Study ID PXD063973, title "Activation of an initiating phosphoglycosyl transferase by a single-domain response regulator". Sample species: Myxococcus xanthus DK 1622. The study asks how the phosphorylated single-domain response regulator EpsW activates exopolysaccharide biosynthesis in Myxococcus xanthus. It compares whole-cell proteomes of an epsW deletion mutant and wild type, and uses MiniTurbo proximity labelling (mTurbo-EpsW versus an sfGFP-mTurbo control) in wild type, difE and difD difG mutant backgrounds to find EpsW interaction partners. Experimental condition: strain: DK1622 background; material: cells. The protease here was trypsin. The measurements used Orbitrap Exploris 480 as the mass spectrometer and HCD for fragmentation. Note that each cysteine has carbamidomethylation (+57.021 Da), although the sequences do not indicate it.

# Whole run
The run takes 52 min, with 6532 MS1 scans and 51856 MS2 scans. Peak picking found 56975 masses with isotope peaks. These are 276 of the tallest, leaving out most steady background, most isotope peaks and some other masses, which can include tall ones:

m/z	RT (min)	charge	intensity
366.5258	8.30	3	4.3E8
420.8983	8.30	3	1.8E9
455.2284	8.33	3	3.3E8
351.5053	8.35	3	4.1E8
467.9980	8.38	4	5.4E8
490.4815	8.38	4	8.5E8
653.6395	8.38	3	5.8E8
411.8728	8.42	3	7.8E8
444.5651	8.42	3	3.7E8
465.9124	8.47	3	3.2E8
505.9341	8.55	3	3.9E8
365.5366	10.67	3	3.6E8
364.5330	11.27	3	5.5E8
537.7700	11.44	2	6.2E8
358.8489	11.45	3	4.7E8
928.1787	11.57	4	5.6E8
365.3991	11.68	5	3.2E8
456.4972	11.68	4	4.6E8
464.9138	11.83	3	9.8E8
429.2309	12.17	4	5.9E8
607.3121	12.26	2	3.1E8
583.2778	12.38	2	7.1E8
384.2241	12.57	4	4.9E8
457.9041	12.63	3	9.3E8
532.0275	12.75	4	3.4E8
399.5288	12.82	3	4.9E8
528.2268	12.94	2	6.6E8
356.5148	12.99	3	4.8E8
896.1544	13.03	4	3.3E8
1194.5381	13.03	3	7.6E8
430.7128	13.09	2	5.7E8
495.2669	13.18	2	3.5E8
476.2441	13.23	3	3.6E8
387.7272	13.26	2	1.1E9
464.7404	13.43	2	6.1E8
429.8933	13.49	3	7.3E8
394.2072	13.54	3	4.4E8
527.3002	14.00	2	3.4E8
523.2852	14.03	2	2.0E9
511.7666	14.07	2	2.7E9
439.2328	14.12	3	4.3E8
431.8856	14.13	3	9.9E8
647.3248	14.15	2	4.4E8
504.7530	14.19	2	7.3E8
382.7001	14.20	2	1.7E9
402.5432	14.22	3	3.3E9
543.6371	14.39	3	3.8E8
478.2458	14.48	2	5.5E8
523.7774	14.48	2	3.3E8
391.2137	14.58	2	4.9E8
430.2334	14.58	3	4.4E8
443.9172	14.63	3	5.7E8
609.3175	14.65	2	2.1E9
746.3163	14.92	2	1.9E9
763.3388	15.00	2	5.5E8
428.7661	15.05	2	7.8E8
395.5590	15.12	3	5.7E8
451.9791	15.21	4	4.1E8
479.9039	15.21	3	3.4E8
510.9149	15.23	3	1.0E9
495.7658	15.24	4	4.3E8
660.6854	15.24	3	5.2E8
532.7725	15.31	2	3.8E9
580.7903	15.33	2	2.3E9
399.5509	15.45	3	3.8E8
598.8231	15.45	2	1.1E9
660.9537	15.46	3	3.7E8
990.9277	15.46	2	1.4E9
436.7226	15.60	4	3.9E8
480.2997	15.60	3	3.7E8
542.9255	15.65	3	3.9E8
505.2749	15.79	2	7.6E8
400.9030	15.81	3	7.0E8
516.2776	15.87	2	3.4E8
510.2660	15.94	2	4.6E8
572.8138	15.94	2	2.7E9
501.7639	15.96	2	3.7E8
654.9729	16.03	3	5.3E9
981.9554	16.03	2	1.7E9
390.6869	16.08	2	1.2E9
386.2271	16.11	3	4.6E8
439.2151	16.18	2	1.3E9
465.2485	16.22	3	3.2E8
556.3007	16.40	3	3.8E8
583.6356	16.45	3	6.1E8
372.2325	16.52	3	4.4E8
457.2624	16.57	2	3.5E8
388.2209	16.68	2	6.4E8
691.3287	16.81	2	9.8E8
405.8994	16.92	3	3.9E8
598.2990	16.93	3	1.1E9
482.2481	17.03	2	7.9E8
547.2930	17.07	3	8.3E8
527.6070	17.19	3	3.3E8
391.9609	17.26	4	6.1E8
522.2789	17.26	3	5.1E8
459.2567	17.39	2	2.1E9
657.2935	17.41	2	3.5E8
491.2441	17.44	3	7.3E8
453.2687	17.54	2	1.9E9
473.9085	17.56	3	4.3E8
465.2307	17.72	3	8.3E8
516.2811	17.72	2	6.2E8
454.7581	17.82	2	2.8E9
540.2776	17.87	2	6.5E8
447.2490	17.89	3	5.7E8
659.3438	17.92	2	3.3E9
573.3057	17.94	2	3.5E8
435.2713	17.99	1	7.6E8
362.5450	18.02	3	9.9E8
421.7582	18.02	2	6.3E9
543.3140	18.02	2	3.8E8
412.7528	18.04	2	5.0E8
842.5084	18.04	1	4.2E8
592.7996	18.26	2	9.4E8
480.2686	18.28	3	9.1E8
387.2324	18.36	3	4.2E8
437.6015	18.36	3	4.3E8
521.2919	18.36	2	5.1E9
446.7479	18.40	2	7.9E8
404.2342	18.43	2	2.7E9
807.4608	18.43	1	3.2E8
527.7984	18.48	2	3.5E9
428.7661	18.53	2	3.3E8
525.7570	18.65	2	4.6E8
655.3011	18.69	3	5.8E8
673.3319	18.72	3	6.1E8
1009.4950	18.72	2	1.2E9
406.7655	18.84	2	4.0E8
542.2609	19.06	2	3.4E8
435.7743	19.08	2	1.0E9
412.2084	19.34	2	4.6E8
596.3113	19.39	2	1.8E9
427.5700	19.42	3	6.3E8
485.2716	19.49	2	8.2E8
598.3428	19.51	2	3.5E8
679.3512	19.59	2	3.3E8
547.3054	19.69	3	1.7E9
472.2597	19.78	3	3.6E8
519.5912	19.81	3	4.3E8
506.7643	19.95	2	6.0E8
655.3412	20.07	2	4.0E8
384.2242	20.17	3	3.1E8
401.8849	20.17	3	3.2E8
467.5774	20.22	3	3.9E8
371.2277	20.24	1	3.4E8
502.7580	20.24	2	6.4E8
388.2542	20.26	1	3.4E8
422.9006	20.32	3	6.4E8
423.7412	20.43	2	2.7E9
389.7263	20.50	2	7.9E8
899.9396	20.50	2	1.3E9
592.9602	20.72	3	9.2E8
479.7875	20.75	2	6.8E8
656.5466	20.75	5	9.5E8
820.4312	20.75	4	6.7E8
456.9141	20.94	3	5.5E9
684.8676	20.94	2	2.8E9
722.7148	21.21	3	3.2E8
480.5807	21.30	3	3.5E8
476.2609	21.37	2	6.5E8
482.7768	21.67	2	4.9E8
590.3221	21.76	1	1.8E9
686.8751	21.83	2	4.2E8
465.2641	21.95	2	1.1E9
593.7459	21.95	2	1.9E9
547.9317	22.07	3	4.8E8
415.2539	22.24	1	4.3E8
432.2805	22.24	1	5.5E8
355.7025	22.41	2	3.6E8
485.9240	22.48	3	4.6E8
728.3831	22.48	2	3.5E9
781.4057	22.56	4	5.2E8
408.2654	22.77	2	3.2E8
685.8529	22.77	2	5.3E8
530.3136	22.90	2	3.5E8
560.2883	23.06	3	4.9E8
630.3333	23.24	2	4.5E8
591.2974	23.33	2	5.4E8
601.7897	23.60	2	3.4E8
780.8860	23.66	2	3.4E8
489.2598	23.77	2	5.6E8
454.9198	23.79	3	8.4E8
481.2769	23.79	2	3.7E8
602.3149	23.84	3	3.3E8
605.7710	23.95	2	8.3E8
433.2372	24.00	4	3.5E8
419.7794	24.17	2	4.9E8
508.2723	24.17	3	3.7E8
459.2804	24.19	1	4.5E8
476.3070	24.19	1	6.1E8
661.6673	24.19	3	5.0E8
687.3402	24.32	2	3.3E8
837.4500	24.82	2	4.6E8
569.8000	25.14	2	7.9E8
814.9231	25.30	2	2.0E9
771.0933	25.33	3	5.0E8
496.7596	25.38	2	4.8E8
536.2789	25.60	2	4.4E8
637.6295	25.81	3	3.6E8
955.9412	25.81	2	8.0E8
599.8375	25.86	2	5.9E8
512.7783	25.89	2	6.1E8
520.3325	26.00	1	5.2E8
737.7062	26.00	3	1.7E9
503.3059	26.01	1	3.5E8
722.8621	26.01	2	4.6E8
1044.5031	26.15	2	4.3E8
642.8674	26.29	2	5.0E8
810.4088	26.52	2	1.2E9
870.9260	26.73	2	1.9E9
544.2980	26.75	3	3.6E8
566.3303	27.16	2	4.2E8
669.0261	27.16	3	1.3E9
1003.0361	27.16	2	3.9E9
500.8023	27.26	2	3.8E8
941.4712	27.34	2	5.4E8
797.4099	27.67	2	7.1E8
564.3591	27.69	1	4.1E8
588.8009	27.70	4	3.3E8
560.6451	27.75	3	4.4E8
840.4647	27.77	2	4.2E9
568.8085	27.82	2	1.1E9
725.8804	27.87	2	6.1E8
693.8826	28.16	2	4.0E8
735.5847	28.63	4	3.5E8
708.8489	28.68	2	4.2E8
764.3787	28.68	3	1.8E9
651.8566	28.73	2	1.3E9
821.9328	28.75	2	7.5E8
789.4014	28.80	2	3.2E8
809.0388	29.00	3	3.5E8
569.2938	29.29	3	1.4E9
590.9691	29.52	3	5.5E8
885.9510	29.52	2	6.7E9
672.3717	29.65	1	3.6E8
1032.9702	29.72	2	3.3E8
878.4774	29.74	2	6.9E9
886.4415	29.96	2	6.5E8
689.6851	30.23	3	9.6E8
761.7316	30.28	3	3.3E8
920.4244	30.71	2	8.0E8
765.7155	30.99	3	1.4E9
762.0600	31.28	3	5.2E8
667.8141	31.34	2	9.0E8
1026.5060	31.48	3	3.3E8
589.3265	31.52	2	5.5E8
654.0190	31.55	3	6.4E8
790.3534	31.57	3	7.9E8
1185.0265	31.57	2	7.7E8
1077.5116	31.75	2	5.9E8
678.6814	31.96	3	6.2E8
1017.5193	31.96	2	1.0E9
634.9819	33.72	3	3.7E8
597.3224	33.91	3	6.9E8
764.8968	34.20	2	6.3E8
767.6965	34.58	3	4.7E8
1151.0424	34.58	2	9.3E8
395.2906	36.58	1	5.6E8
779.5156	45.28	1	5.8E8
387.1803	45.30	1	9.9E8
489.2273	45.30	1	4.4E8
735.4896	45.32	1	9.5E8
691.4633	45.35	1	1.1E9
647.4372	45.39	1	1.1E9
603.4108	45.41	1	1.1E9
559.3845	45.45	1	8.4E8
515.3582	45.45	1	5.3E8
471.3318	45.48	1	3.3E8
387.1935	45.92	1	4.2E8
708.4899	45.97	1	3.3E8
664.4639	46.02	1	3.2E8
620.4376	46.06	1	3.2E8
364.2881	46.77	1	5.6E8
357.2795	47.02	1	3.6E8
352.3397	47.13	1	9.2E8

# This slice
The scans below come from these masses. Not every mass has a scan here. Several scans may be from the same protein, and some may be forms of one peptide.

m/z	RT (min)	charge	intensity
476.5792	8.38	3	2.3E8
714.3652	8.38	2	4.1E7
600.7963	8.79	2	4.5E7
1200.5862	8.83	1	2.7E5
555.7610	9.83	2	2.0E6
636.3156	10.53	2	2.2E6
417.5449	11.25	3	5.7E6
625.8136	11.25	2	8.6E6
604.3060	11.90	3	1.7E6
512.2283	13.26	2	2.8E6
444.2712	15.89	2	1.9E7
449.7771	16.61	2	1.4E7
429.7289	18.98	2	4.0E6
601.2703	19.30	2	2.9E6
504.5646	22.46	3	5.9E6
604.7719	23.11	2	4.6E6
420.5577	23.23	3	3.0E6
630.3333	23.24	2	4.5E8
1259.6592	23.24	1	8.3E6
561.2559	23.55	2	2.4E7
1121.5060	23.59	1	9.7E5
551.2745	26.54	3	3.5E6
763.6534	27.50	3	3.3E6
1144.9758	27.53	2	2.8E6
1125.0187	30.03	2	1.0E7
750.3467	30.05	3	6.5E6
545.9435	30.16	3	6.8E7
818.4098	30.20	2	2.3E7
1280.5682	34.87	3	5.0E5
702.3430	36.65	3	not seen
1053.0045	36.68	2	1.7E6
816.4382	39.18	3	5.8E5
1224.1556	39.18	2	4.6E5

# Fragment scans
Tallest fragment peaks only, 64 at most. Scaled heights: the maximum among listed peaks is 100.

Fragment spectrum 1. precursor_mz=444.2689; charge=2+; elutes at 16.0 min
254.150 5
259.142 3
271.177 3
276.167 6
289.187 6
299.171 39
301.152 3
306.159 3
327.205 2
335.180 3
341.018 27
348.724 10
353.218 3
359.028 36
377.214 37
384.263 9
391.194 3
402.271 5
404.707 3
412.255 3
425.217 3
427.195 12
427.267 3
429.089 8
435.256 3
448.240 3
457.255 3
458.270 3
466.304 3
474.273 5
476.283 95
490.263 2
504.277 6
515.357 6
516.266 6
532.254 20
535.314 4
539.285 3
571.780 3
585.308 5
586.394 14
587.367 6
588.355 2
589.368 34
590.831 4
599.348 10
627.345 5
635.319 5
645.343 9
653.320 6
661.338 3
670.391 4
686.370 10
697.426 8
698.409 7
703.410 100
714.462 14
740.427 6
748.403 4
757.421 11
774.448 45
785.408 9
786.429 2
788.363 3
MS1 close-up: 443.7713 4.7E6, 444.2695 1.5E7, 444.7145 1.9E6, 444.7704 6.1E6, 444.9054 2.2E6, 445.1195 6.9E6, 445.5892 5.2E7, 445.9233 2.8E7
Peak assignments:
276.167	y2
377.214	y3
476.283	y4
589.368	y5
703.410	y6
774.448	y7
299.171	b3
412.255	b4
259.142	y2-NH3
458.270	y4-H2O
757.421	y7-NH3
271.177	a3
384.263	a4
327.205	int(NIV)
Peptide call: LANIVTTR 99%
Protein: NADH-quinone oxidoreductase subunit B (nuoB, Q1D8S3)

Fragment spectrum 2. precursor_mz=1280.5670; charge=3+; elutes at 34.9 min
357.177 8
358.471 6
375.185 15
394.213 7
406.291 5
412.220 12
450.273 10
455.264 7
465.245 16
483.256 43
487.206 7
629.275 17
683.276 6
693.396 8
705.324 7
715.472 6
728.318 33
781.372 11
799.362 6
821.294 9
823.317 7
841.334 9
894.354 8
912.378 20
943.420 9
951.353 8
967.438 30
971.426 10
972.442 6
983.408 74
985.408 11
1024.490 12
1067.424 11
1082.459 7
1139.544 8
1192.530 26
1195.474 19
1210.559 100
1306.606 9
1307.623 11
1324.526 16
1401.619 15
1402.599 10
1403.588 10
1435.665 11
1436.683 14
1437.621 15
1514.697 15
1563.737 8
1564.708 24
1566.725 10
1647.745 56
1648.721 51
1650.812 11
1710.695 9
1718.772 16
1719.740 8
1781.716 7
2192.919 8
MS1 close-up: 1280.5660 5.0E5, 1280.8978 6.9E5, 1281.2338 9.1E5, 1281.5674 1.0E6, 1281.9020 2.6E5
Peak assignments:
375.185	y3
705.324	y6
1067.424	y9
1195.474	y11
1324.526	y12
1437.621	y13
1647.745	y15
1718.772	y16
412.220	b5
483.256	b6
693.396	b8
1024.490	b11
1210.559	b13
1307.623	b14
1564.708	b16
2192.919	b23
357.177	y3-H2O
394.213	b5-H2O
465.245	b6-H2O
1192.530	b13-H2O
455.264	a6
450.273	int(PAAPL)
Peptide call: TAAPAAPLSEDGEPPCPACGTAAPLLEGACSDCGLQLD 90%
Protein: Uncharacterized protein (MXAN_6649, Q1CXV7)

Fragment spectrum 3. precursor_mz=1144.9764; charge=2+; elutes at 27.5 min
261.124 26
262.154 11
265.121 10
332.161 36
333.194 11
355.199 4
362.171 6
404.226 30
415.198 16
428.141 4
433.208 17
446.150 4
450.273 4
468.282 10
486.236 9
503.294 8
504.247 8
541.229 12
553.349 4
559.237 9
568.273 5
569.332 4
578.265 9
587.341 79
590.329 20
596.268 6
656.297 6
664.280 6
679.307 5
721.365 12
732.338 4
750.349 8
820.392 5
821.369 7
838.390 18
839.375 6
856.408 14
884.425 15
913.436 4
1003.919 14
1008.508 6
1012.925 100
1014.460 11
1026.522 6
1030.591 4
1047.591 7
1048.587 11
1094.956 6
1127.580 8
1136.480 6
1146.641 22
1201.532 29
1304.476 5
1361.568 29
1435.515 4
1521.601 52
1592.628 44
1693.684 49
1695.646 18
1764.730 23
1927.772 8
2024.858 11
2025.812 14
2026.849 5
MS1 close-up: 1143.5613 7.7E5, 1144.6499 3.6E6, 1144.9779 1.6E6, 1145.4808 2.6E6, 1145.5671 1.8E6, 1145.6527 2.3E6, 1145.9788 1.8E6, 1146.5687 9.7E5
Peak assignments:
262.154	y2
333.194	y3
404.226	y4
503.294	y5
590.329	y6
721.365	y7
884.425	y8
1201.532	y11
1361.568	y12
1521.601	y13
1592.628	y14
1693.684	y15
1764.730	y16
1927.772	y17
2024.858	y18
1012.925	y18(2+)
265.121	b2
362.171	b3
596.268	b5
1003.919	y18-H2O(2+)
578.265	b5-H2O
679.307	b6-H2O
750.349	b7-H2O
1136.480	prec-NH3(2+)
261.124	int(YP)
332.161	int(PYA)
433.208	int(PYAT)
504.247	int(PYATA)
664.280	int(PYATAC)
Peptide call: TYPYATACCGMEYMSVAASR 99%
Protein: NADH-quinone oxidoreductase subunit B (nuoB, Q1D8S3)

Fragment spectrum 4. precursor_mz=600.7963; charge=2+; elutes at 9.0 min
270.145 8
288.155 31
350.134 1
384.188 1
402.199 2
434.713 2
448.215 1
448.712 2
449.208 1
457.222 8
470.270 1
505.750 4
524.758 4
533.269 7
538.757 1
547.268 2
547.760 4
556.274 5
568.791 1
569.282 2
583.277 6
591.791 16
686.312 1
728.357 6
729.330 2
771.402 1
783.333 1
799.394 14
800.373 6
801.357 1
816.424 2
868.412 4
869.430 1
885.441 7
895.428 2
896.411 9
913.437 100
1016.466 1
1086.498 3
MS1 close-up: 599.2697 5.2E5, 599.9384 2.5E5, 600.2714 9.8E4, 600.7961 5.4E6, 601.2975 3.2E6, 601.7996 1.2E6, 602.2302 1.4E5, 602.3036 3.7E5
Peak assignments:
288.155	y3
402.199	y4
1016.466	y9
470.270	b4
728.357	b6
799.394	b7
913.437	b8
457.222	b8(2+)
505.750	b9(2+)
556.274	b10(2+)
270.145	y3-H2O
384.188	y4-H2O
895.428	b8-H2O
896.411	b8-NH3
448.215	b8-H2O(2+)
448.712	b8-NH3(2+)
547.268	b10-H2O(2+)
547.760	b10-NH3(2+)
771.402	a7
885.441	a8
591.791	prec-H2O(2+)
Peptide call: IAEREEANPTA 99%
Protein: NADH-quinone oxidoreductase subunit B (nuoB, Q1D8S3)

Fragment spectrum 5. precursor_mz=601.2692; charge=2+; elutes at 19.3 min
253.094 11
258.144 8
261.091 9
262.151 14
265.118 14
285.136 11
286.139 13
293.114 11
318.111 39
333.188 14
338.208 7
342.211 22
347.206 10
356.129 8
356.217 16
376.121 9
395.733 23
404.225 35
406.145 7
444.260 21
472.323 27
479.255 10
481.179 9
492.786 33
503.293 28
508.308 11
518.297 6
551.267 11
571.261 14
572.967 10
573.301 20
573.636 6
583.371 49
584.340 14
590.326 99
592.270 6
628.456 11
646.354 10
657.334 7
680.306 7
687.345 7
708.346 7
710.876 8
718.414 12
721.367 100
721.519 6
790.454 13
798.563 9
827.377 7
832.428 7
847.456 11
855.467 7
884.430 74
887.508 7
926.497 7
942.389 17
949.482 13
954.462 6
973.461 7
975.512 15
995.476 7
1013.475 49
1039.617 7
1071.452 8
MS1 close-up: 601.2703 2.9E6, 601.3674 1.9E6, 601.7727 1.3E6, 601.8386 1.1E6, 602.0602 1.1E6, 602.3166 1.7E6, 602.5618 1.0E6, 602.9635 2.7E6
Compared with scan 3, the neutral mass is about 1087.41 Da lighter. Recurring here: that scan's y2, y3, y4, y5, y6, y7 and y8.
Peak assignments:
262.151	y2
333.188	y3
404.225	y4
503.293	y5
590.326	y6
721.367	y7
884.430	y8
1013.475	y9
318.111	b3
481.179	b4
573.301	y6-NH3
592.270	prec-H2O(2+)
258.144	int(SVA)
261.091	int(ME)
265.118	int(EY-CO)
293.114	int(EY)
Peptide call: GMEYMSVAASR 99%
Protein: NADH-quinone oxidoreductase subunit B (nuoB, Q1D8S3)

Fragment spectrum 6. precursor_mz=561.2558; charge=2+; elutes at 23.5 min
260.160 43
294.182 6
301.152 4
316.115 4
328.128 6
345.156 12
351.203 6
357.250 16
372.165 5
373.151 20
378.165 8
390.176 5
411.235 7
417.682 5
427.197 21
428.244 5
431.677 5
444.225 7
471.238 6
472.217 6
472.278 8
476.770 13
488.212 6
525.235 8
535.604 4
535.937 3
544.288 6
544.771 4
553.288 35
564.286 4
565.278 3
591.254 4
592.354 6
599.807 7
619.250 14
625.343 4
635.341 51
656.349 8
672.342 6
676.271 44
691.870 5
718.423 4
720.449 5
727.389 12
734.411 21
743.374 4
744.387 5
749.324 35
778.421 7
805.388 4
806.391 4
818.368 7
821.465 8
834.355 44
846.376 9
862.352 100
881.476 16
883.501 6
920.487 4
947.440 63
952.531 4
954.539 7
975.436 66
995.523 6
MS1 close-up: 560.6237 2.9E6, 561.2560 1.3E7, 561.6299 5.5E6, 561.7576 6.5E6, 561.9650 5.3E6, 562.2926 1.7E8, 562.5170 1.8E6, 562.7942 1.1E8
Peak assignments:
260.160	y2
488.212	b4
619.250	b5
676.271	b6
862.352	b7
431.677	b7(2+)
975.436	b8
591.254	a5
834.355	a7
947.440	a8
Peptide call: RDESMGWLQ 95%
Protein: NADH-quinone oxidoreductase subunit B (nuoB, Q1D8S3)

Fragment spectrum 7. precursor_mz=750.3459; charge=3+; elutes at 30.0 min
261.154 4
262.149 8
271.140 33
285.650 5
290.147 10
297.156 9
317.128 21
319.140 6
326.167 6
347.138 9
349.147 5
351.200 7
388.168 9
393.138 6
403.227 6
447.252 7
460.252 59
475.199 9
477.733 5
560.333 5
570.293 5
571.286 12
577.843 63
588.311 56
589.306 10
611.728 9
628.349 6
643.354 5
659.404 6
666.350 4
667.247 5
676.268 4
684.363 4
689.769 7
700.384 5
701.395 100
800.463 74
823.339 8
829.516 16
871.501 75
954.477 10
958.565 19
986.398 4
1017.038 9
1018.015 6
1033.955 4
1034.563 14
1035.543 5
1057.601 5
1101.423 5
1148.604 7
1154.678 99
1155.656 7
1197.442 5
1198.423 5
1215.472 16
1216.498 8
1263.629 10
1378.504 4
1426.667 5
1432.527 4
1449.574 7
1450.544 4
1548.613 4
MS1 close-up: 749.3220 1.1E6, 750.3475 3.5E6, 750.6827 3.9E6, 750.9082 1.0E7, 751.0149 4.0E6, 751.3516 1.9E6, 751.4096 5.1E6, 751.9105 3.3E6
Peak assignments:
290.147	y2
403.227	y3
460.252	y4
588.311	y5
701.395	y6
351.200	y6(2+)
800.463	y7
871.501	y8
1034.563	y9
1148.604	y10
1263.629	y11
317.128	b3
388.168	b4
475.199	b5
676.268	b8
823.339	b9
986.398	b10
1101.423	b11
1215.472	b12
1449.574	b14
570.293	y5-H2O
571.286	y5-NH3
285.650	y5-H2O(2+)
684.363	y6-NH3
1432.527	b14-NH3
393.138	int(YDN)
Peptide call: GVCASSGGFYDNYAVLQGIDR 99%
Protein: NADH-quinone oxidoreductase subunit B (nuoB, Q1D8S3)

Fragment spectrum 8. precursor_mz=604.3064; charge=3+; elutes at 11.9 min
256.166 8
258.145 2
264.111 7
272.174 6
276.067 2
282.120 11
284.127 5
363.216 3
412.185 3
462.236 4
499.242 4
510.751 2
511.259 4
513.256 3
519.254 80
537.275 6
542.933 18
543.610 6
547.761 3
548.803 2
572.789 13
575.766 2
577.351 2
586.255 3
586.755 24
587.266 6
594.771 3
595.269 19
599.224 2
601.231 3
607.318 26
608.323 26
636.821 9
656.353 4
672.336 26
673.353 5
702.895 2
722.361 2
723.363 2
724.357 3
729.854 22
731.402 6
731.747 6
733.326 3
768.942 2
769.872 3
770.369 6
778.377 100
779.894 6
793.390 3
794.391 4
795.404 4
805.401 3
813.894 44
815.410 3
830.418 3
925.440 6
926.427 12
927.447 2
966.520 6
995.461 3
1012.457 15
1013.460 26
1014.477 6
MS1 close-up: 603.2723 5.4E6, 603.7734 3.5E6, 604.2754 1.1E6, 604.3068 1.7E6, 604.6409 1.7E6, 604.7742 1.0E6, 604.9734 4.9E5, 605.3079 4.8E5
Peak assignments:
462.236	y4
537.275	y10(2+)
572.789	y11(2+)
636.821	y12(2+)
672.336	y13(2+)
729.854	y14(2+)
778.377	y15(2+)
519.254	y15(3+)
813.894	y16(2+)
542.933	y16(3+)
256.166	b3
769.872	y15-NH3(2+)
284.127	int(APD)
412.185	int(PDAQ)
770.369	y15-NH3(2+) 13C
Peptide call: ALAPDAQASRPAAETGER 90%
Protein: Membrane protein (MXAN_0900, Q1DDW2)
Probable second peptide in the scan: GHSMADPATYR [z=2] - b3 282.120, b6 599.224, y5 607.318, y7 793.390

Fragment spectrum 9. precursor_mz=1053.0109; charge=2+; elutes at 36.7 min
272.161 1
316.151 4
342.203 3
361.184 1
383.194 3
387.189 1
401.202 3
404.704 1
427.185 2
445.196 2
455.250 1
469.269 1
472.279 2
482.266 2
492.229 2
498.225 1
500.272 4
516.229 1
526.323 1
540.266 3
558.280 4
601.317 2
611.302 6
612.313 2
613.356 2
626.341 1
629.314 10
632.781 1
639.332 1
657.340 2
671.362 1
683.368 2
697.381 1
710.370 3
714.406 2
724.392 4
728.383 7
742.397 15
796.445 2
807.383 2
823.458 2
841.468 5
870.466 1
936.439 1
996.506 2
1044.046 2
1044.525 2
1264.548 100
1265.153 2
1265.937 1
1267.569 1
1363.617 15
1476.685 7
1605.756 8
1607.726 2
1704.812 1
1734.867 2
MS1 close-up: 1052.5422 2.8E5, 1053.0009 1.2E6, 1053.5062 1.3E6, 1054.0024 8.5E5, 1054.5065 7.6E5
Peak assignments:
361.184	y3
492.229	y4
807.383	y7
1264.548	y11
632.781	y11(2+)
1363.617	y12
1605.756	y14
1704.812	y15
272.161	b3
401.202	b4
500.272	b5
629.314	b6
742.397	b7
841.468	b8
383.194	b4-H2O
482.266	b5-H2O
611.302	b6-H2O
724.392	b7-H2O
823.458	b8-H2O
472.279	a5
601.317	a6
714.406	a7
316.151	int(SEV)
342.203	int(VEL)
445.196	int(SEVE)
Peptide call: ALSEVELVPCAEMALMDAR 99%
Protein: Uncharacterized protein (MXAN_6649, Q1CXV7)

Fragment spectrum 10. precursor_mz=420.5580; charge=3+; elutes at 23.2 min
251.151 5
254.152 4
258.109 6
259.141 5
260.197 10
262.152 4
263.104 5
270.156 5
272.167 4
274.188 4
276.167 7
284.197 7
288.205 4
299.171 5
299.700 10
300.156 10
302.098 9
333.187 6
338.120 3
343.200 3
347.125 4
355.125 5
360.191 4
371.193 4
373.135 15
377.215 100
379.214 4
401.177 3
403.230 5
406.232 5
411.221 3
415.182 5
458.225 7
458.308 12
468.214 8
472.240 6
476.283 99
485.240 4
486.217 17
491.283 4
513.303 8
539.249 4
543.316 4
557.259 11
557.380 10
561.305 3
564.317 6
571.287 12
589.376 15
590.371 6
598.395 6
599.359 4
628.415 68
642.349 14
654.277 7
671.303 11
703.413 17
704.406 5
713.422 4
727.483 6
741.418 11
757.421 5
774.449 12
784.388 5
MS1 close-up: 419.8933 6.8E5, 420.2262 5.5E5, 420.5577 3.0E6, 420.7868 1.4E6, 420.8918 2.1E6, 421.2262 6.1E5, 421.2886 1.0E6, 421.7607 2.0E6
Relative to scan 1, this peptide measures about 372.13 Da heavier. The peaks in common include scan 1's y2, y3, y4, y5, y6 and y7. Moved by the same mass: scan 1's b3 to 671.303 (b7 here), b4 to 784.388 (b8 here).
Peak assignments:
276.167	y2
377.215	y3
476.283	y4
589.376	y5
703.413	y6
774.449	y7
258.109	b3
373.135	b4
486.217	b5
557.259	b6
671.303	b7
784.388	b8
259.141	y2-NH3
360.191	y3-NH3
343.200	y6-H2O(2+)
757.421	y7-NH3
379.214	y7-NH3(2+)
355.125	b4-H2O
468.214	b5-H2O
539.249	b6-H2O
654.277	b7-NH3
458.225	a5
299.171	int(LAN)
300.156	int(ADL)
302.098	int(DAD)
371.193	int(ADLA)
415.182	int(DADL)
Peptide call: ADADLANIVTTR 99%
Protein: NADH-quinone oxidoreductase subunit B (nuoB, Q1D8S3)

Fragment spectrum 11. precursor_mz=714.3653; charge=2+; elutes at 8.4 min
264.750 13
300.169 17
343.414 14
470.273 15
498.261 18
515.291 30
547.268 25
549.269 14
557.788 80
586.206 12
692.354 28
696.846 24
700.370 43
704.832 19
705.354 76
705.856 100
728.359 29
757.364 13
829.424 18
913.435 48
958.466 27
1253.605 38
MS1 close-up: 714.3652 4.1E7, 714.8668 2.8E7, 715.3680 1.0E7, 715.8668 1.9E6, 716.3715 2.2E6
Compared with scan 4, this peptide measures about 227.14 Da heavier. Shared peaks include that scan's b4, b6 and b8. Moved by the same mass: scan 4's y3 to 515.291 (y5 here).
Peak assignments:
515.291	y5
700.370	y7
829.424	y8
958.466	y9
557.788	y10(2+)
470.273	b4
728.359	b6
913.435	b8
1253.605	b12
300.169	y3-NH3
498.261	y5-NH3
549.269	y10-NH3(2+)
547.268	b10-H2O(2+)
705.354	prec-H2O(2+)
705.856	prec-NH3(2+)
Peptide call: IAEREEANPTAAR 99%
Protein: NADH-quinone oxidoreductase subunit B (nuoB, Q1D8S3)

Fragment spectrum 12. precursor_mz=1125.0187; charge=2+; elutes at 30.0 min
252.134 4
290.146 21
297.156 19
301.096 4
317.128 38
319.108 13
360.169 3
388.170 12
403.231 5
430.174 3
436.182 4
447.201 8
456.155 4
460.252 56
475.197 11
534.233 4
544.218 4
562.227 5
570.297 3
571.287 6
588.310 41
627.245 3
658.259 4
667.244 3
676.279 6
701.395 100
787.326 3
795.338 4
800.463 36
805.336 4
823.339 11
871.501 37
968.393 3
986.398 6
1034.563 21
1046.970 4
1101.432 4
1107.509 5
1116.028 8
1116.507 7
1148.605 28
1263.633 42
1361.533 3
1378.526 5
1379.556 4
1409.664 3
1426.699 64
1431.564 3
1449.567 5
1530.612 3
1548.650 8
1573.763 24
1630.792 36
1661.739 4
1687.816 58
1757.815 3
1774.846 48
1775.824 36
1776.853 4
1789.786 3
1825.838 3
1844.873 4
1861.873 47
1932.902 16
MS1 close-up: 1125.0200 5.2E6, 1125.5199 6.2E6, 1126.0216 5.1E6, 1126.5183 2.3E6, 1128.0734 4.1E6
The same neutral mass as scan 7, in a different charge state and at about the same time. Recurring here: scan 7's y4, y5, y6, y7, y8, y9, y10 and y11.
Peak assignments:
290.146	y2
403.231	y3
460.252	y4
588.310	y5
701.395	y6
800.463	y7
871.501	y8
1034.563	y9
1148.605	y10
1263.633	y11
1426.699	y12
1573.763	y13
1630.792	y14
1687.816	y15
1774.846	y16
1861.873	y17
1932.902	y18
1046.970	y19(2+)
317.128	b3
388.170	b4
475.197	b5
562.227	b6
676.279	b8
823.339	b9
986.398	b10
1101.432	b11
1378.526	b13
1449.567	b14
1548.650	b15
1661.739	b16
1789.786	b17
570.297	y5-H2O
571.287	y5-NH3
1409.664	y12-NH3
1757.815	y16-NH3
544.218	b6-H2O
658.259	b8-H2O
805.336	b9-H2O
968.393	b10-H2O
1431.564	b14-H2O
360.169	a4
447.201	a5
534.233	a6
1116.507	prec-NH3(2+)
301.096	int(CAS-H2O)
319.108	int(CAS)
Peptide call: GVCASSGGFYDNYAVLQGIDR 99%
Protein: NADH-quinone oxidoreductase subunit B (nuoB, Q1D8S3)

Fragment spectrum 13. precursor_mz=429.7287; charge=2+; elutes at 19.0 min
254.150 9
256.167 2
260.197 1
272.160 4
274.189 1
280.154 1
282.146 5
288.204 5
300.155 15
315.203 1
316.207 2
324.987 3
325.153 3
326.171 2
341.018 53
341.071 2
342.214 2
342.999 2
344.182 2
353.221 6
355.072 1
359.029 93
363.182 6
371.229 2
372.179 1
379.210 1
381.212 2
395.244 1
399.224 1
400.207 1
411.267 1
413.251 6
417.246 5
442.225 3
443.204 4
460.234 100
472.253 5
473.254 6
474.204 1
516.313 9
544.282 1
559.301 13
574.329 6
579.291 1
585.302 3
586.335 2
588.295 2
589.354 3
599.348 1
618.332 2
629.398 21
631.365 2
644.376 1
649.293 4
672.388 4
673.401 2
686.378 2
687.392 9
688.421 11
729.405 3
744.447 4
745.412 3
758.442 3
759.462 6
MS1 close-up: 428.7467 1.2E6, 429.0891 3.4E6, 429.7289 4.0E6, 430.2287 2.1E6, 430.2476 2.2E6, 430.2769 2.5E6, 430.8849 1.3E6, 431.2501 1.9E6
Peak assignments:
363.182	y3
460.234	y4
559.301	y5
280.154	y5(2+)
672.388	y6
729.405	y7
300.155	b3
399.224	b4
442.225	y4-H2O
443.204	y4-NH3
282.146	b3-H2O
381.212	b4-H2O
272.160	a3
371.229	a4
Peptide call: EGLVPMGR 99%
Protein: Uncharacterized protein (MXAN_6649, Q1CXV7)

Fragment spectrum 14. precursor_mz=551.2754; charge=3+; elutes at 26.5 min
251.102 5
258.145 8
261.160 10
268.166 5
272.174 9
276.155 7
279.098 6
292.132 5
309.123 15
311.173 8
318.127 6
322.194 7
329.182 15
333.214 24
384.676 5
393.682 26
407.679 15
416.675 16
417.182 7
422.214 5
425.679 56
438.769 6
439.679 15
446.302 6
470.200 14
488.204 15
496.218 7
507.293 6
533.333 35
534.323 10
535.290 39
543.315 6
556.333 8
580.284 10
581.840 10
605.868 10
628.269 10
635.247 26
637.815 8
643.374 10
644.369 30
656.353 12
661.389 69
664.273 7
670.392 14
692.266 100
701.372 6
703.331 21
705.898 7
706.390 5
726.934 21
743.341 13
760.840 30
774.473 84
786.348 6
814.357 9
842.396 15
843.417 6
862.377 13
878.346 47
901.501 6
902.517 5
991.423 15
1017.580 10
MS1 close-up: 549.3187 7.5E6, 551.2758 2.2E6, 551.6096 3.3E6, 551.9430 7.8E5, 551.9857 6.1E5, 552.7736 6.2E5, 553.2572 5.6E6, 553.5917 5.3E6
Peak assignments:
333.214	y3
446.302	y4
533.333	y5
661.389	y6
774.473	y7
1017.580	y9
488.204	b4
635.247	b5
318.127	b5(2+)
692.266	b6
878.346	b7
439.679	b7(2+)
991.423	b8
496.218	b8(2+)
643.374	y6-H2O
644.369	y6-NH3
322.194	y6-H2O(2+)
470.200	b4-H2O
309.123	b5-H2O(2+)
628.269	b6-CH4SO
664.273	a6
311.173	int(LQS-H2O)
329.182	int(LQS)
Peptide call: RDESM[Oxidation]GWLQSIVSK 99%
Protein: NADH-quinone oxidoreductase subunit B (nuoB, Q1D8S3)

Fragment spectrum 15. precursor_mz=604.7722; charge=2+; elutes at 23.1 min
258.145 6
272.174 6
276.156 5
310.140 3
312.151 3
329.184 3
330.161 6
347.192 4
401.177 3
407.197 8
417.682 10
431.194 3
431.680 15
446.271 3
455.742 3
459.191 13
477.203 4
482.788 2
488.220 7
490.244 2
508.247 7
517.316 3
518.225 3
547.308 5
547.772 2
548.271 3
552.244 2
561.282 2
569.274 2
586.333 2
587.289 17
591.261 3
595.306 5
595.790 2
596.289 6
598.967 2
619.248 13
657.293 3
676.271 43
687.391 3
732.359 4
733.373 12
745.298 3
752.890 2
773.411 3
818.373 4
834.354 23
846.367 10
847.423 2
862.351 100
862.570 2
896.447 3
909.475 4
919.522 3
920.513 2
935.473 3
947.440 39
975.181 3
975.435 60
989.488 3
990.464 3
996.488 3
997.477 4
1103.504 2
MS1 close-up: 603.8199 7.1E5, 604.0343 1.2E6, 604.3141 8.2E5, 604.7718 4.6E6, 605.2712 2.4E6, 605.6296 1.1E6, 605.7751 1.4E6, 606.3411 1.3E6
Against scan 6, this peptide measures about 87.03 Da heavier. Recurring here: scan 6's b5, b6, b7, b7(2+) and b8. Moved by the same mass: that scan's y2 to 347.192 (y3 here).
Peak assignments:
347.192	y3
401.177	b3
619.248	b5
676.271	b6
862.351	b7
431.680	b7(2+)
975.435	b8
488.220	b8(2+)
552.244	b9(2+)
329.184	y3-H2O
834.354	a7
947.440	a8
Peptide call: RDESMGWLQS 99%
Protein: NADH-quinone oxidoreductase subunit B (nuoB, Q1D8S3)

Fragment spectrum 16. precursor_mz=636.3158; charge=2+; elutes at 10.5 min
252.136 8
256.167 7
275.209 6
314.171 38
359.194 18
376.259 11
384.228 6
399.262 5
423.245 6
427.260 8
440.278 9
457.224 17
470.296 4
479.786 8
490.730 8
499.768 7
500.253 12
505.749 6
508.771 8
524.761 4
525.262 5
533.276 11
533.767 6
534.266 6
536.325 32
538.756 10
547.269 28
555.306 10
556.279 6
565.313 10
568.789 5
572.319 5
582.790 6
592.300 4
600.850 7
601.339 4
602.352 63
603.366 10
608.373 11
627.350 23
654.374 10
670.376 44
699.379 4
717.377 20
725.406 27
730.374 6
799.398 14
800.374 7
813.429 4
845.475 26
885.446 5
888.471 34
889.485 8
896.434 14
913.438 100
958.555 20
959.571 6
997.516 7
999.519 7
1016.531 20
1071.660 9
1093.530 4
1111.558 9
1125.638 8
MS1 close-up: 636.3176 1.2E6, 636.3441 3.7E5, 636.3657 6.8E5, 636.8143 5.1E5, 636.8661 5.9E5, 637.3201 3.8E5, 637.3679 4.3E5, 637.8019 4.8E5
Against scan 4, this peptide measures about 71.04 Da heavier. Recurring here: that scan's b7, b8, b8(2+), b9(2+) and b10(2+). Shifted by that mass: scan 4's y3 to 359.194 (y4 here).
Peak assignments:
359.194	y4
314.171	b3
799.398	b7
913.438	b8
457.224	b8(2+)
505.749	b9(2+)
1111.558	b10
556.279	b10(2+)
1093.530	b10-H2O
547.269	b10-H2O(2+)
582.790	b11-H2O(2+)
885.446	a8
Peptide call: IAEREEANPTAA 50%; none of these 50%
Protein: NADH-quinone oxidoreductase subunit B (nuoB, Q1D8S3), if the peptide is right

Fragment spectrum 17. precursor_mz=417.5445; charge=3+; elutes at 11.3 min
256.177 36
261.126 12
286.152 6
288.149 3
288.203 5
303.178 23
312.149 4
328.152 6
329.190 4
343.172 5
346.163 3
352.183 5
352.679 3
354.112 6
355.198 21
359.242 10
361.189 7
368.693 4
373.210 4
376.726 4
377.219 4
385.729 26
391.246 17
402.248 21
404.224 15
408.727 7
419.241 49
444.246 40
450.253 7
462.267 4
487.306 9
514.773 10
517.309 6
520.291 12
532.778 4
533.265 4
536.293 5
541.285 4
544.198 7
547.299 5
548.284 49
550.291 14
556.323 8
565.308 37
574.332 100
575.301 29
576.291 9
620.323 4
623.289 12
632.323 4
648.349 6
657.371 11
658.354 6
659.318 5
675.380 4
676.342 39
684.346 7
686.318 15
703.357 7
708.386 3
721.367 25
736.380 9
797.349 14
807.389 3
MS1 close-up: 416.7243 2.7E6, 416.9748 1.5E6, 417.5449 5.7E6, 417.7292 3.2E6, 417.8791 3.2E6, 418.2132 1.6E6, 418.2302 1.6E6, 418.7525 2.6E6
Peak assignments:
373.210	y3
444.246	y4
288.149	y5(2+)
256.177	b2
419.241	b3
548.284	b4
676.342	b5
807.389	b6
355.198	y3-H2O
686.318	y6-NH3
343.172	y6-H2O(2+)
659.318	b5-NH3
391.246	a3
520.291	a4
648.349	a5
Peptide call: RVYEQMAEPK 99%
Protein: NADH-quinone oxidoreductase subunit B (nuoB, Q1D8S3)
Probable second peptide in the scan: RHAEELITAGR [z=3] - y3 303.178, y4 404.224, y5 517.309, b5 623.289, b6 736.380

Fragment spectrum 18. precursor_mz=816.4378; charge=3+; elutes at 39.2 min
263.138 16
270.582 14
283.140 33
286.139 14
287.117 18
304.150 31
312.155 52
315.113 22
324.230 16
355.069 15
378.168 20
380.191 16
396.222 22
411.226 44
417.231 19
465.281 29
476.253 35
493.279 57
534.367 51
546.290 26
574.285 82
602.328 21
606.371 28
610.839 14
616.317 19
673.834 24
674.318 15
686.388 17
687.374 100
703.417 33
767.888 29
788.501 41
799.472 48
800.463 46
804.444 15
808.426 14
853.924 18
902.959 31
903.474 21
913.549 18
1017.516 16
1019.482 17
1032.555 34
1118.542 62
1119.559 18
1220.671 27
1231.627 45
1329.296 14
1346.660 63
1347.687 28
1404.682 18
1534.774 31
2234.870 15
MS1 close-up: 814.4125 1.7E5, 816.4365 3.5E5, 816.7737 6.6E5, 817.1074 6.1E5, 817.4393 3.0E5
Peak assignments:
304.150	y3
417.231	y4
1220.671	y11
610.839	y11(2+)
1534.774	y14
767.888	y14(2+)
324.230	b3
800.463	b7
913.549	b8
286.139	y3-H2O
602.328	y11-NH3(2+)
Peptide call: IIPVDVYIPGCPPRPEQVLDGL 90%
Protein: NADH-quinone oxidoreductase subunit B (nuoB, Q1D8S3)

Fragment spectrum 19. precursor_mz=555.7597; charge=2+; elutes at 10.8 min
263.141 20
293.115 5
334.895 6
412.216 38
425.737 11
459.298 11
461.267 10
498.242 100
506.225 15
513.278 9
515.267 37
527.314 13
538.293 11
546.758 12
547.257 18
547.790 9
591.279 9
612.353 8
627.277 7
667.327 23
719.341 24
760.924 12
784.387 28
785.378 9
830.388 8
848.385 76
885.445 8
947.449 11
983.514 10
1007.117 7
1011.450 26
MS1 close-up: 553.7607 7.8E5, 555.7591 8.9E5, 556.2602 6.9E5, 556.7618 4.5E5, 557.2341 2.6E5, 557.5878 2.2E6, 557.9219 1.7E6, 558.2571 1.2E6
Peak assignments:
591.279	y5
719.341	y6
848.385	y7
1011.450	y8
506.225	y8(2+)
263.141	b2
784.387	y7-CH4SO
947.449	y8-CH4SO
546.758	prec-H2O(2+)
547.257	prec-NH3(2+)
Peptide call: VYEQM[Oxidation]AEPK 99%
Protein: NADH-quinone oxidoreductase subunit B (nuoB, Q1D8S3)

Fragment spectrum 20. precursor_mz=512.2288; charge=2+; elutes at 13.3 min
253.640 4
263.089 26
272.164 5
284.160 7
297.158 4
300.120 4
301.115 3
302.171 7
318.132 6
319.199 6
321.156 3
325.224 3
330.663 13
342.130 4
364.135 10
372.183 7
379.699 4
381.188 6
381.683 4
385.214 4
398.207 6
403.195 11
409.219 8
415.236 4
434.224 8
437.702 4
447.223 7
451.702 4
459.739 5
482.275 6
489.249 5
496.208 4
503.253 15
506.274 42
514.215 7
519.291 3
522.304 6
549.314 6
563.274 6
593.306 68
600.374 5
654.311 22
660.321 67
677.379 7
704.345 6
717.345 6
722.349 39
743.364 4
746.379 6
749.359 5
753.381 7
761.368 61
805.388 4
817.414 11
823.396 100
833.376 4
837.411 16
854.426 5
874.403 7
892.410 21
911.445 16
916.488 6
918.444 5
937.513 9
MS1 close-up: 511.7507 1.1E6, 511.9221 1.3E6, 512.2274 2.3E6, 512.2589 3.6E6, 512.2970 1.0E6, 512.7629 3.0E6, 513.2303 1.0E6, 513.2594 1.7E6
Peak assignments:
319.199	y3
434.224	y4
563.274	y5
660.321	y6
330.663	y6(2+)
761.368	y7
381.188	y7(2+)
892.410	y8
263.089	b2
364.135	b3
302.171	y3-NH3
743.364	y7-H2O
372.183	y7-H2O(2+)
874.403	y8-H2O
437.702	y8-H2O(2+)
342.130	int(PED)
514.215	int(PEDAT)
Peptide call: MMTPEDATK 99%
Protein: Uncharacterized protein (MXAN_6649, Q1CXV7)

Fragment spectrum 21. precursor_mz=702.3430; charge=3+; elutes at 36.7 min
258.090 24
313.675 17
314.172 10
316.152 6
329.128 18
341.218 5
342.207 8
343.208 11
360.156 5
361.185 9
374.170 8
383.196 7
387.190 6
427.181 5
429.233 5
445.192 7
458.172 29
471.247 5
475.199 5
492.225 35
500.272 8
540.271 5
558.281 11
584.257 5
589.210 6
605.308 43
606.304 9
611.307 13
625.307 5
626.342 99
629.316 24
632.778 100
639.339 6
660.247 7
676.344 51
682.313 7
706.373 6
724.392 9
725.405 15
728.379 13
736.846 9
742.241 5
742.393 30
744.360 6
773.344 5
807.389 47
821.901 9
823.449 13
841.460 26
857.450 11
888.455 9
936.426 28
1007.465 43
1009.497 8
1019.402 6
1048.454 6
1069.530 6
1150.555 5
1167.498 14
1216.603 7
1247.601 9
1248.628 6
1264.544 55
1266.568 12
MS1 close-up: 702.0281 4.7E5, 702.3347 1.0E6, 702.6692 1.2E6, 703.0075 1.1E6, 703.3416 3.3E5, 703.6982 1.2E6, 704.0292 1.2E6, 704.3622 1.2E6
The same neutral mass as scan 9, at another charge and at about the same time. Recurring here: scan 9's b6, b7, b8, y3, y4, y7, y11 and y11(2+).
Peak assignments:
361.185	y3
492.225	y4
605.308	y5
676.344	y6
807.389	y7
936.426	y8
1007.465	y9
1167.498	y10
584.257	y10(2+)
1264.544	y11
632.778	y11(2+)
682.313	y12(2+)
500.272	b5
629.316	b6
742.393	b7
841.460	b8
475.199	y4-NH3
383.196	b4-H2O
611.307	b6-H2O
724.392	b7-H2O
823.449	b8-H2O
258.090	int(PC)
316.152	int(SEV)
329.128	int(PCA)
429.233	int(LSEV)
445.192	int(SEVE)
458.172	int(PCAE)
471.247	int(EVEL)
589.210	int(PCAEM)
660.247	int(PCAEMA)
Peptide call: ALSEVELVPCAEMALMDAR 99%
Protein: Uncharacterized protein (MXAN_6649, Q1CXV7)
Probable second peptide in the scan: NKQPFELPDFYVPWPAR [z=3] - y3 343.208, y5 626.342, y6 725.405, b7 857.450, b9 1069.530, b10 1216.603

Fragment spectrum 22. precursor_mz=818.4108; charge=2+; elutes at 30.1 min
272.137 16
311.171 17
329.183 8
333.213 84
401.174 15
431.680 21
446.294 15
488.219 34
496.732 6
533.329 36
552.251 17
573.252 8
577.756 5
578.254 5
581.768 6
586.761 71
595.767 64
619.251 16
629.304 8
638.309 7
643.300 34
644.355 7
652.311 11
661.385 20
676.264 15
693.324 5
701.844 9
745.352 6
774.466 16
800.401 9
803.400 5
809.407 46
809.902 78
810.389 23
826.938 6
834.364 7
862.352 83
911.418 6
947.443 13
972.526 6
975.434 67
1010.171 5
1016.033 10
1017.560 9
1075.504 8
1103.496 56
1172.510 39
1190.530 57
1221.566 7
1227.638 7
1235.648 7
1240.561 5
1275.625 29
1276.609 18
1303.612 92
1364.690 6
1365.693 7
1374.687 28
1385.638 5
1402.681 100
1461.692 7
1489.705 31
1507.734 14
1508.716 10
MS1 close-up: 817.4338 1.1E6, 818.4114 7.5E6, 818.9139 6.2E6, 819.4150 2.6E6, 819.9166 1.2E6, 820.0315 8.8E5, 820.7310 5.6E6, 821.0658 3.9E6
Compared with scan 14, this peptide measures about 16.00 Da lighter. Recurring here: that scan's y3, y4, y5, y6 and y7. Shifted by that mass, divided by the ion's charge: that scan's b5 to 619.251, b7 to 862.352, b7(2+) to 431.680, b8 to 975.434.
Peak assignments:
333.213	y3
446.294	y4
533.329	y5
661.385	y6
774.466	y7
1235.648	y11
1364.690	y12
272.137	b2
401.174	b3
619.251	b5
862.352	b7
431.680	b7(2+)
975.434	b8
1103.496	b9
552.251	b9(2+)
1190.530	b10
595.767	b10(2+)
1303.612	b11
652.311	b11(2+)
1402.681	b12
701.844	b12(2+)
1489.705	b13
745.352	b13(2+)
644.355	y6-NH3
1461.692	y13-H2O
1172.510	b10-H2O
586.761	b10-H2O(2+)
643.300	b11-H2O(2+)
693.324	b12-NH3(2+)
947.443	a8
1075.504	a9
1275.625	a11
1374.687	a12
809.407	prec-H2O(2+)
809.902	prec-NH3(2+)
311.171	int(LQS-H2O)
329.183	int(LQS)
1365.693	y12 13C
Peptide call: RDESMGWLQSIVSK 99%
Protein: NADH-quinone oxidoreductase subunit B (nuoB, Q1D8S3)

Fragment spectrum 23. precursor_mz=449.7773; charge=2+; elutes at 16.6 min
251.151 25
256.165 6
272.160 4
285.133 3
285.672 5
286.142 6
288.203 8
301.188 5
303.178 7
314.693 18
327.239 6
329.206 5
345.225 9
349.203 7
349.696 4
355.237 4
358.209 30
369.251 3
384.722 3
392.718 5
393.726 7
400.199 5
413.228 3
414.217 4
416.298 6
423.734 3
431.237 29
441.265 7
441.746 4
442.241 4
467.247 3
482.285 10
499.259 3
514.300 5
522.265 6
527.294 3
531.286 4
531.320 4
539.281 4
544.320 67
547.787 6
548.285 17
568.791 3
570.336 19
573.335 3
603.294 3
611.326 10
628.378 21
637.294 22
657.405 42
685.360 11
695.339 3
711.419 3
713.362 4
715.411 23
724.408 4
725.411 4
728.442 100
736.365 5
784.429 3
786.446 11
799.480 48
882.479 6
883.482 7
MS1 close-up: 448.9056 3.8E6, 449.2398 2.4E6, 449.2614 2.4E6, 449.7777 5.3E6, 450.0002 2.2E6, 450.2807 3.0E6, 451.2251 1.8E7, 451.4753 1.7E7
Peak assignments:
303.178	y2
431.237	y3
544.320	y4
657.405	y5
329.206	y5(2+)
728.442	y6
799.480	y7
355.237	b4
413.228	y3-H2O
527.294	y4-NH3
711.419	y6-NH3
327.239	a4
441.265	prec-NH3(2+)
256.165	int(AAL)
369.251	int(AALL)
Peptide call: VAALLQQR 99%
Protein: Uncharacterized protein (MXAN_6649, Q1CXV7)
Probable second peptide in the scan: HLPDGTLEHLGR [z=3] - b2 251.151, y3 345.225, y4 482.285, y5 611.326, y6 724.408, y8 882.479

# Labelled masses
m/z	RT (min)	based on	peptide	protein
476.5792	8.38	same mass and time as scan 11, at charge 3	IAEREEANPTAAR	nuoB
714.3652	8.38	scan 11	IAEREEANPTAAR	nuoB
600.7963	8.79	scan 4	IAEREEANPTA	nuoB
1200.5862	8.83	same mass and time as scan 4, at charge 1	IAEREEANPTA	nuoB
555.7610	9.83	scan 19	VYEQM[Oxidation]AEPK	nuoB
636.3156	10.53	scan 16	IAEREEANPTAA (uncertain)	nuoB, if the peptide is right
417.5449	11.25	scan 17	RVYEQMAEPK	nuoB
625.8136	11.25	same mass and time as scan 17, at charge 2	RVYEQMAEPK	nuoB
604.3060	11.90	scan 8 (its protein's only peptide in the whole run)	ALAPDAQASRPAAETGER	Membrane protein (Q1DDW2) (rests on one peptide)
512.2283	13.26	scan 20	MMTPEDATK	Uncharacterized protein (Q1CXV7)
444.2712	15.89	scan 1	LANIVTTR	nuoB
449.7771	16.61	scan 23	VAALLQQR	Uncharacterized protein (Q1CXV7)
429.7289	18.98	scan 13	EGLVPMGR	Uncharacterized protein (Q1CXV7)
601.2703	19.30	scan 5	GMEYMSVAASR	nuoB
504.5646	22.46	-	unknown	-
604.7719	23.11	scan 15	RDESMGWLQS	nuoB
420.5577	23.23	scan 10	ADADLANIVTTR	nuoB
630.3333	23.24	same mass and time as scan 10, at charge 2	ADADLANIVTTR	nuoB
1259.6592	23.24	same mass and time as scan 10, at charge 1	ADADLANIVTTR	nuoB
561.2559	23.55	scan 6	RDESMGWLQ	nuoB
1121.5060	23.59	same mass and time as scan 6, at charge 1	RDESMGWLQ	nuoB
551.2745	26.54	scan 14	RDESM[Oxidation]GWLQSIVSK	nuoB
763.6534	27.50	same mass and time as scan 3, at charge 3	TYPYATACCGMEYMSVAASR	nuoB
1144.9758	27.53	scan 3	TYPYATACCGMEYMSVAASR	nuoB
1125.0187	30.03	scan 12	GVCASSGGFYDNYAVLQGIDR	nuoB
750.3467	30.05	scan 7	GVCASSGGFYDNYAVLQGIDR	nuoB
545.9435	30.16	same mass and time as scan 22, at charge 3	RDESMGWLQSIVSK	nuoB
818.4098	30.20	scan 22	RDESMGWLQSIVSK	nuoB
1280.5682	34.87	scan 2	TAAPAAPLSEDGEPPCPACGTAAPLLEGACSDCGLQLD	Uncharacterized protein (Q1CXV7)
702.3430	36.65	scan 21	ALSEVELVPCAEMALMDAR	Uncharacterized protein (Q1CXV7)
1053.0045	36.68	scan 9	ALSEVELVPCAEMALMDAR	Uncharacterized protein (Q1CXV7)
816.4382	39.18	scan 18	IIPVDVYIPGCPPRPEQVLDGL	nuoB
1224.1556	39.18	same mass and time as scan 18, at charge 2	IIPVDVYIPGCPPRPEQVLDGL	nuoB

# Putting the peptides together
- Scans 1, 3, 4, 5, 6, 7, 10, 11, 12, 14, 15, 17, 18, 19 and 22: 13 peptides of NADH-quinone oxidoreductase subunit B (nuoB, Q1D8S3). These scans cover residues 2-27, 39-58, 95-104, 110-152 and 166-178 of its 187 residues. Scan 16 may belong here too.
- Scans 2, 9, 13, 20, 21 and 23: 5 peptides of Uncharacterized protein (MXAN_6649, Q1CXV7). These scans cover residues 1-28, 69-76 and 84-129 of its 129 residues.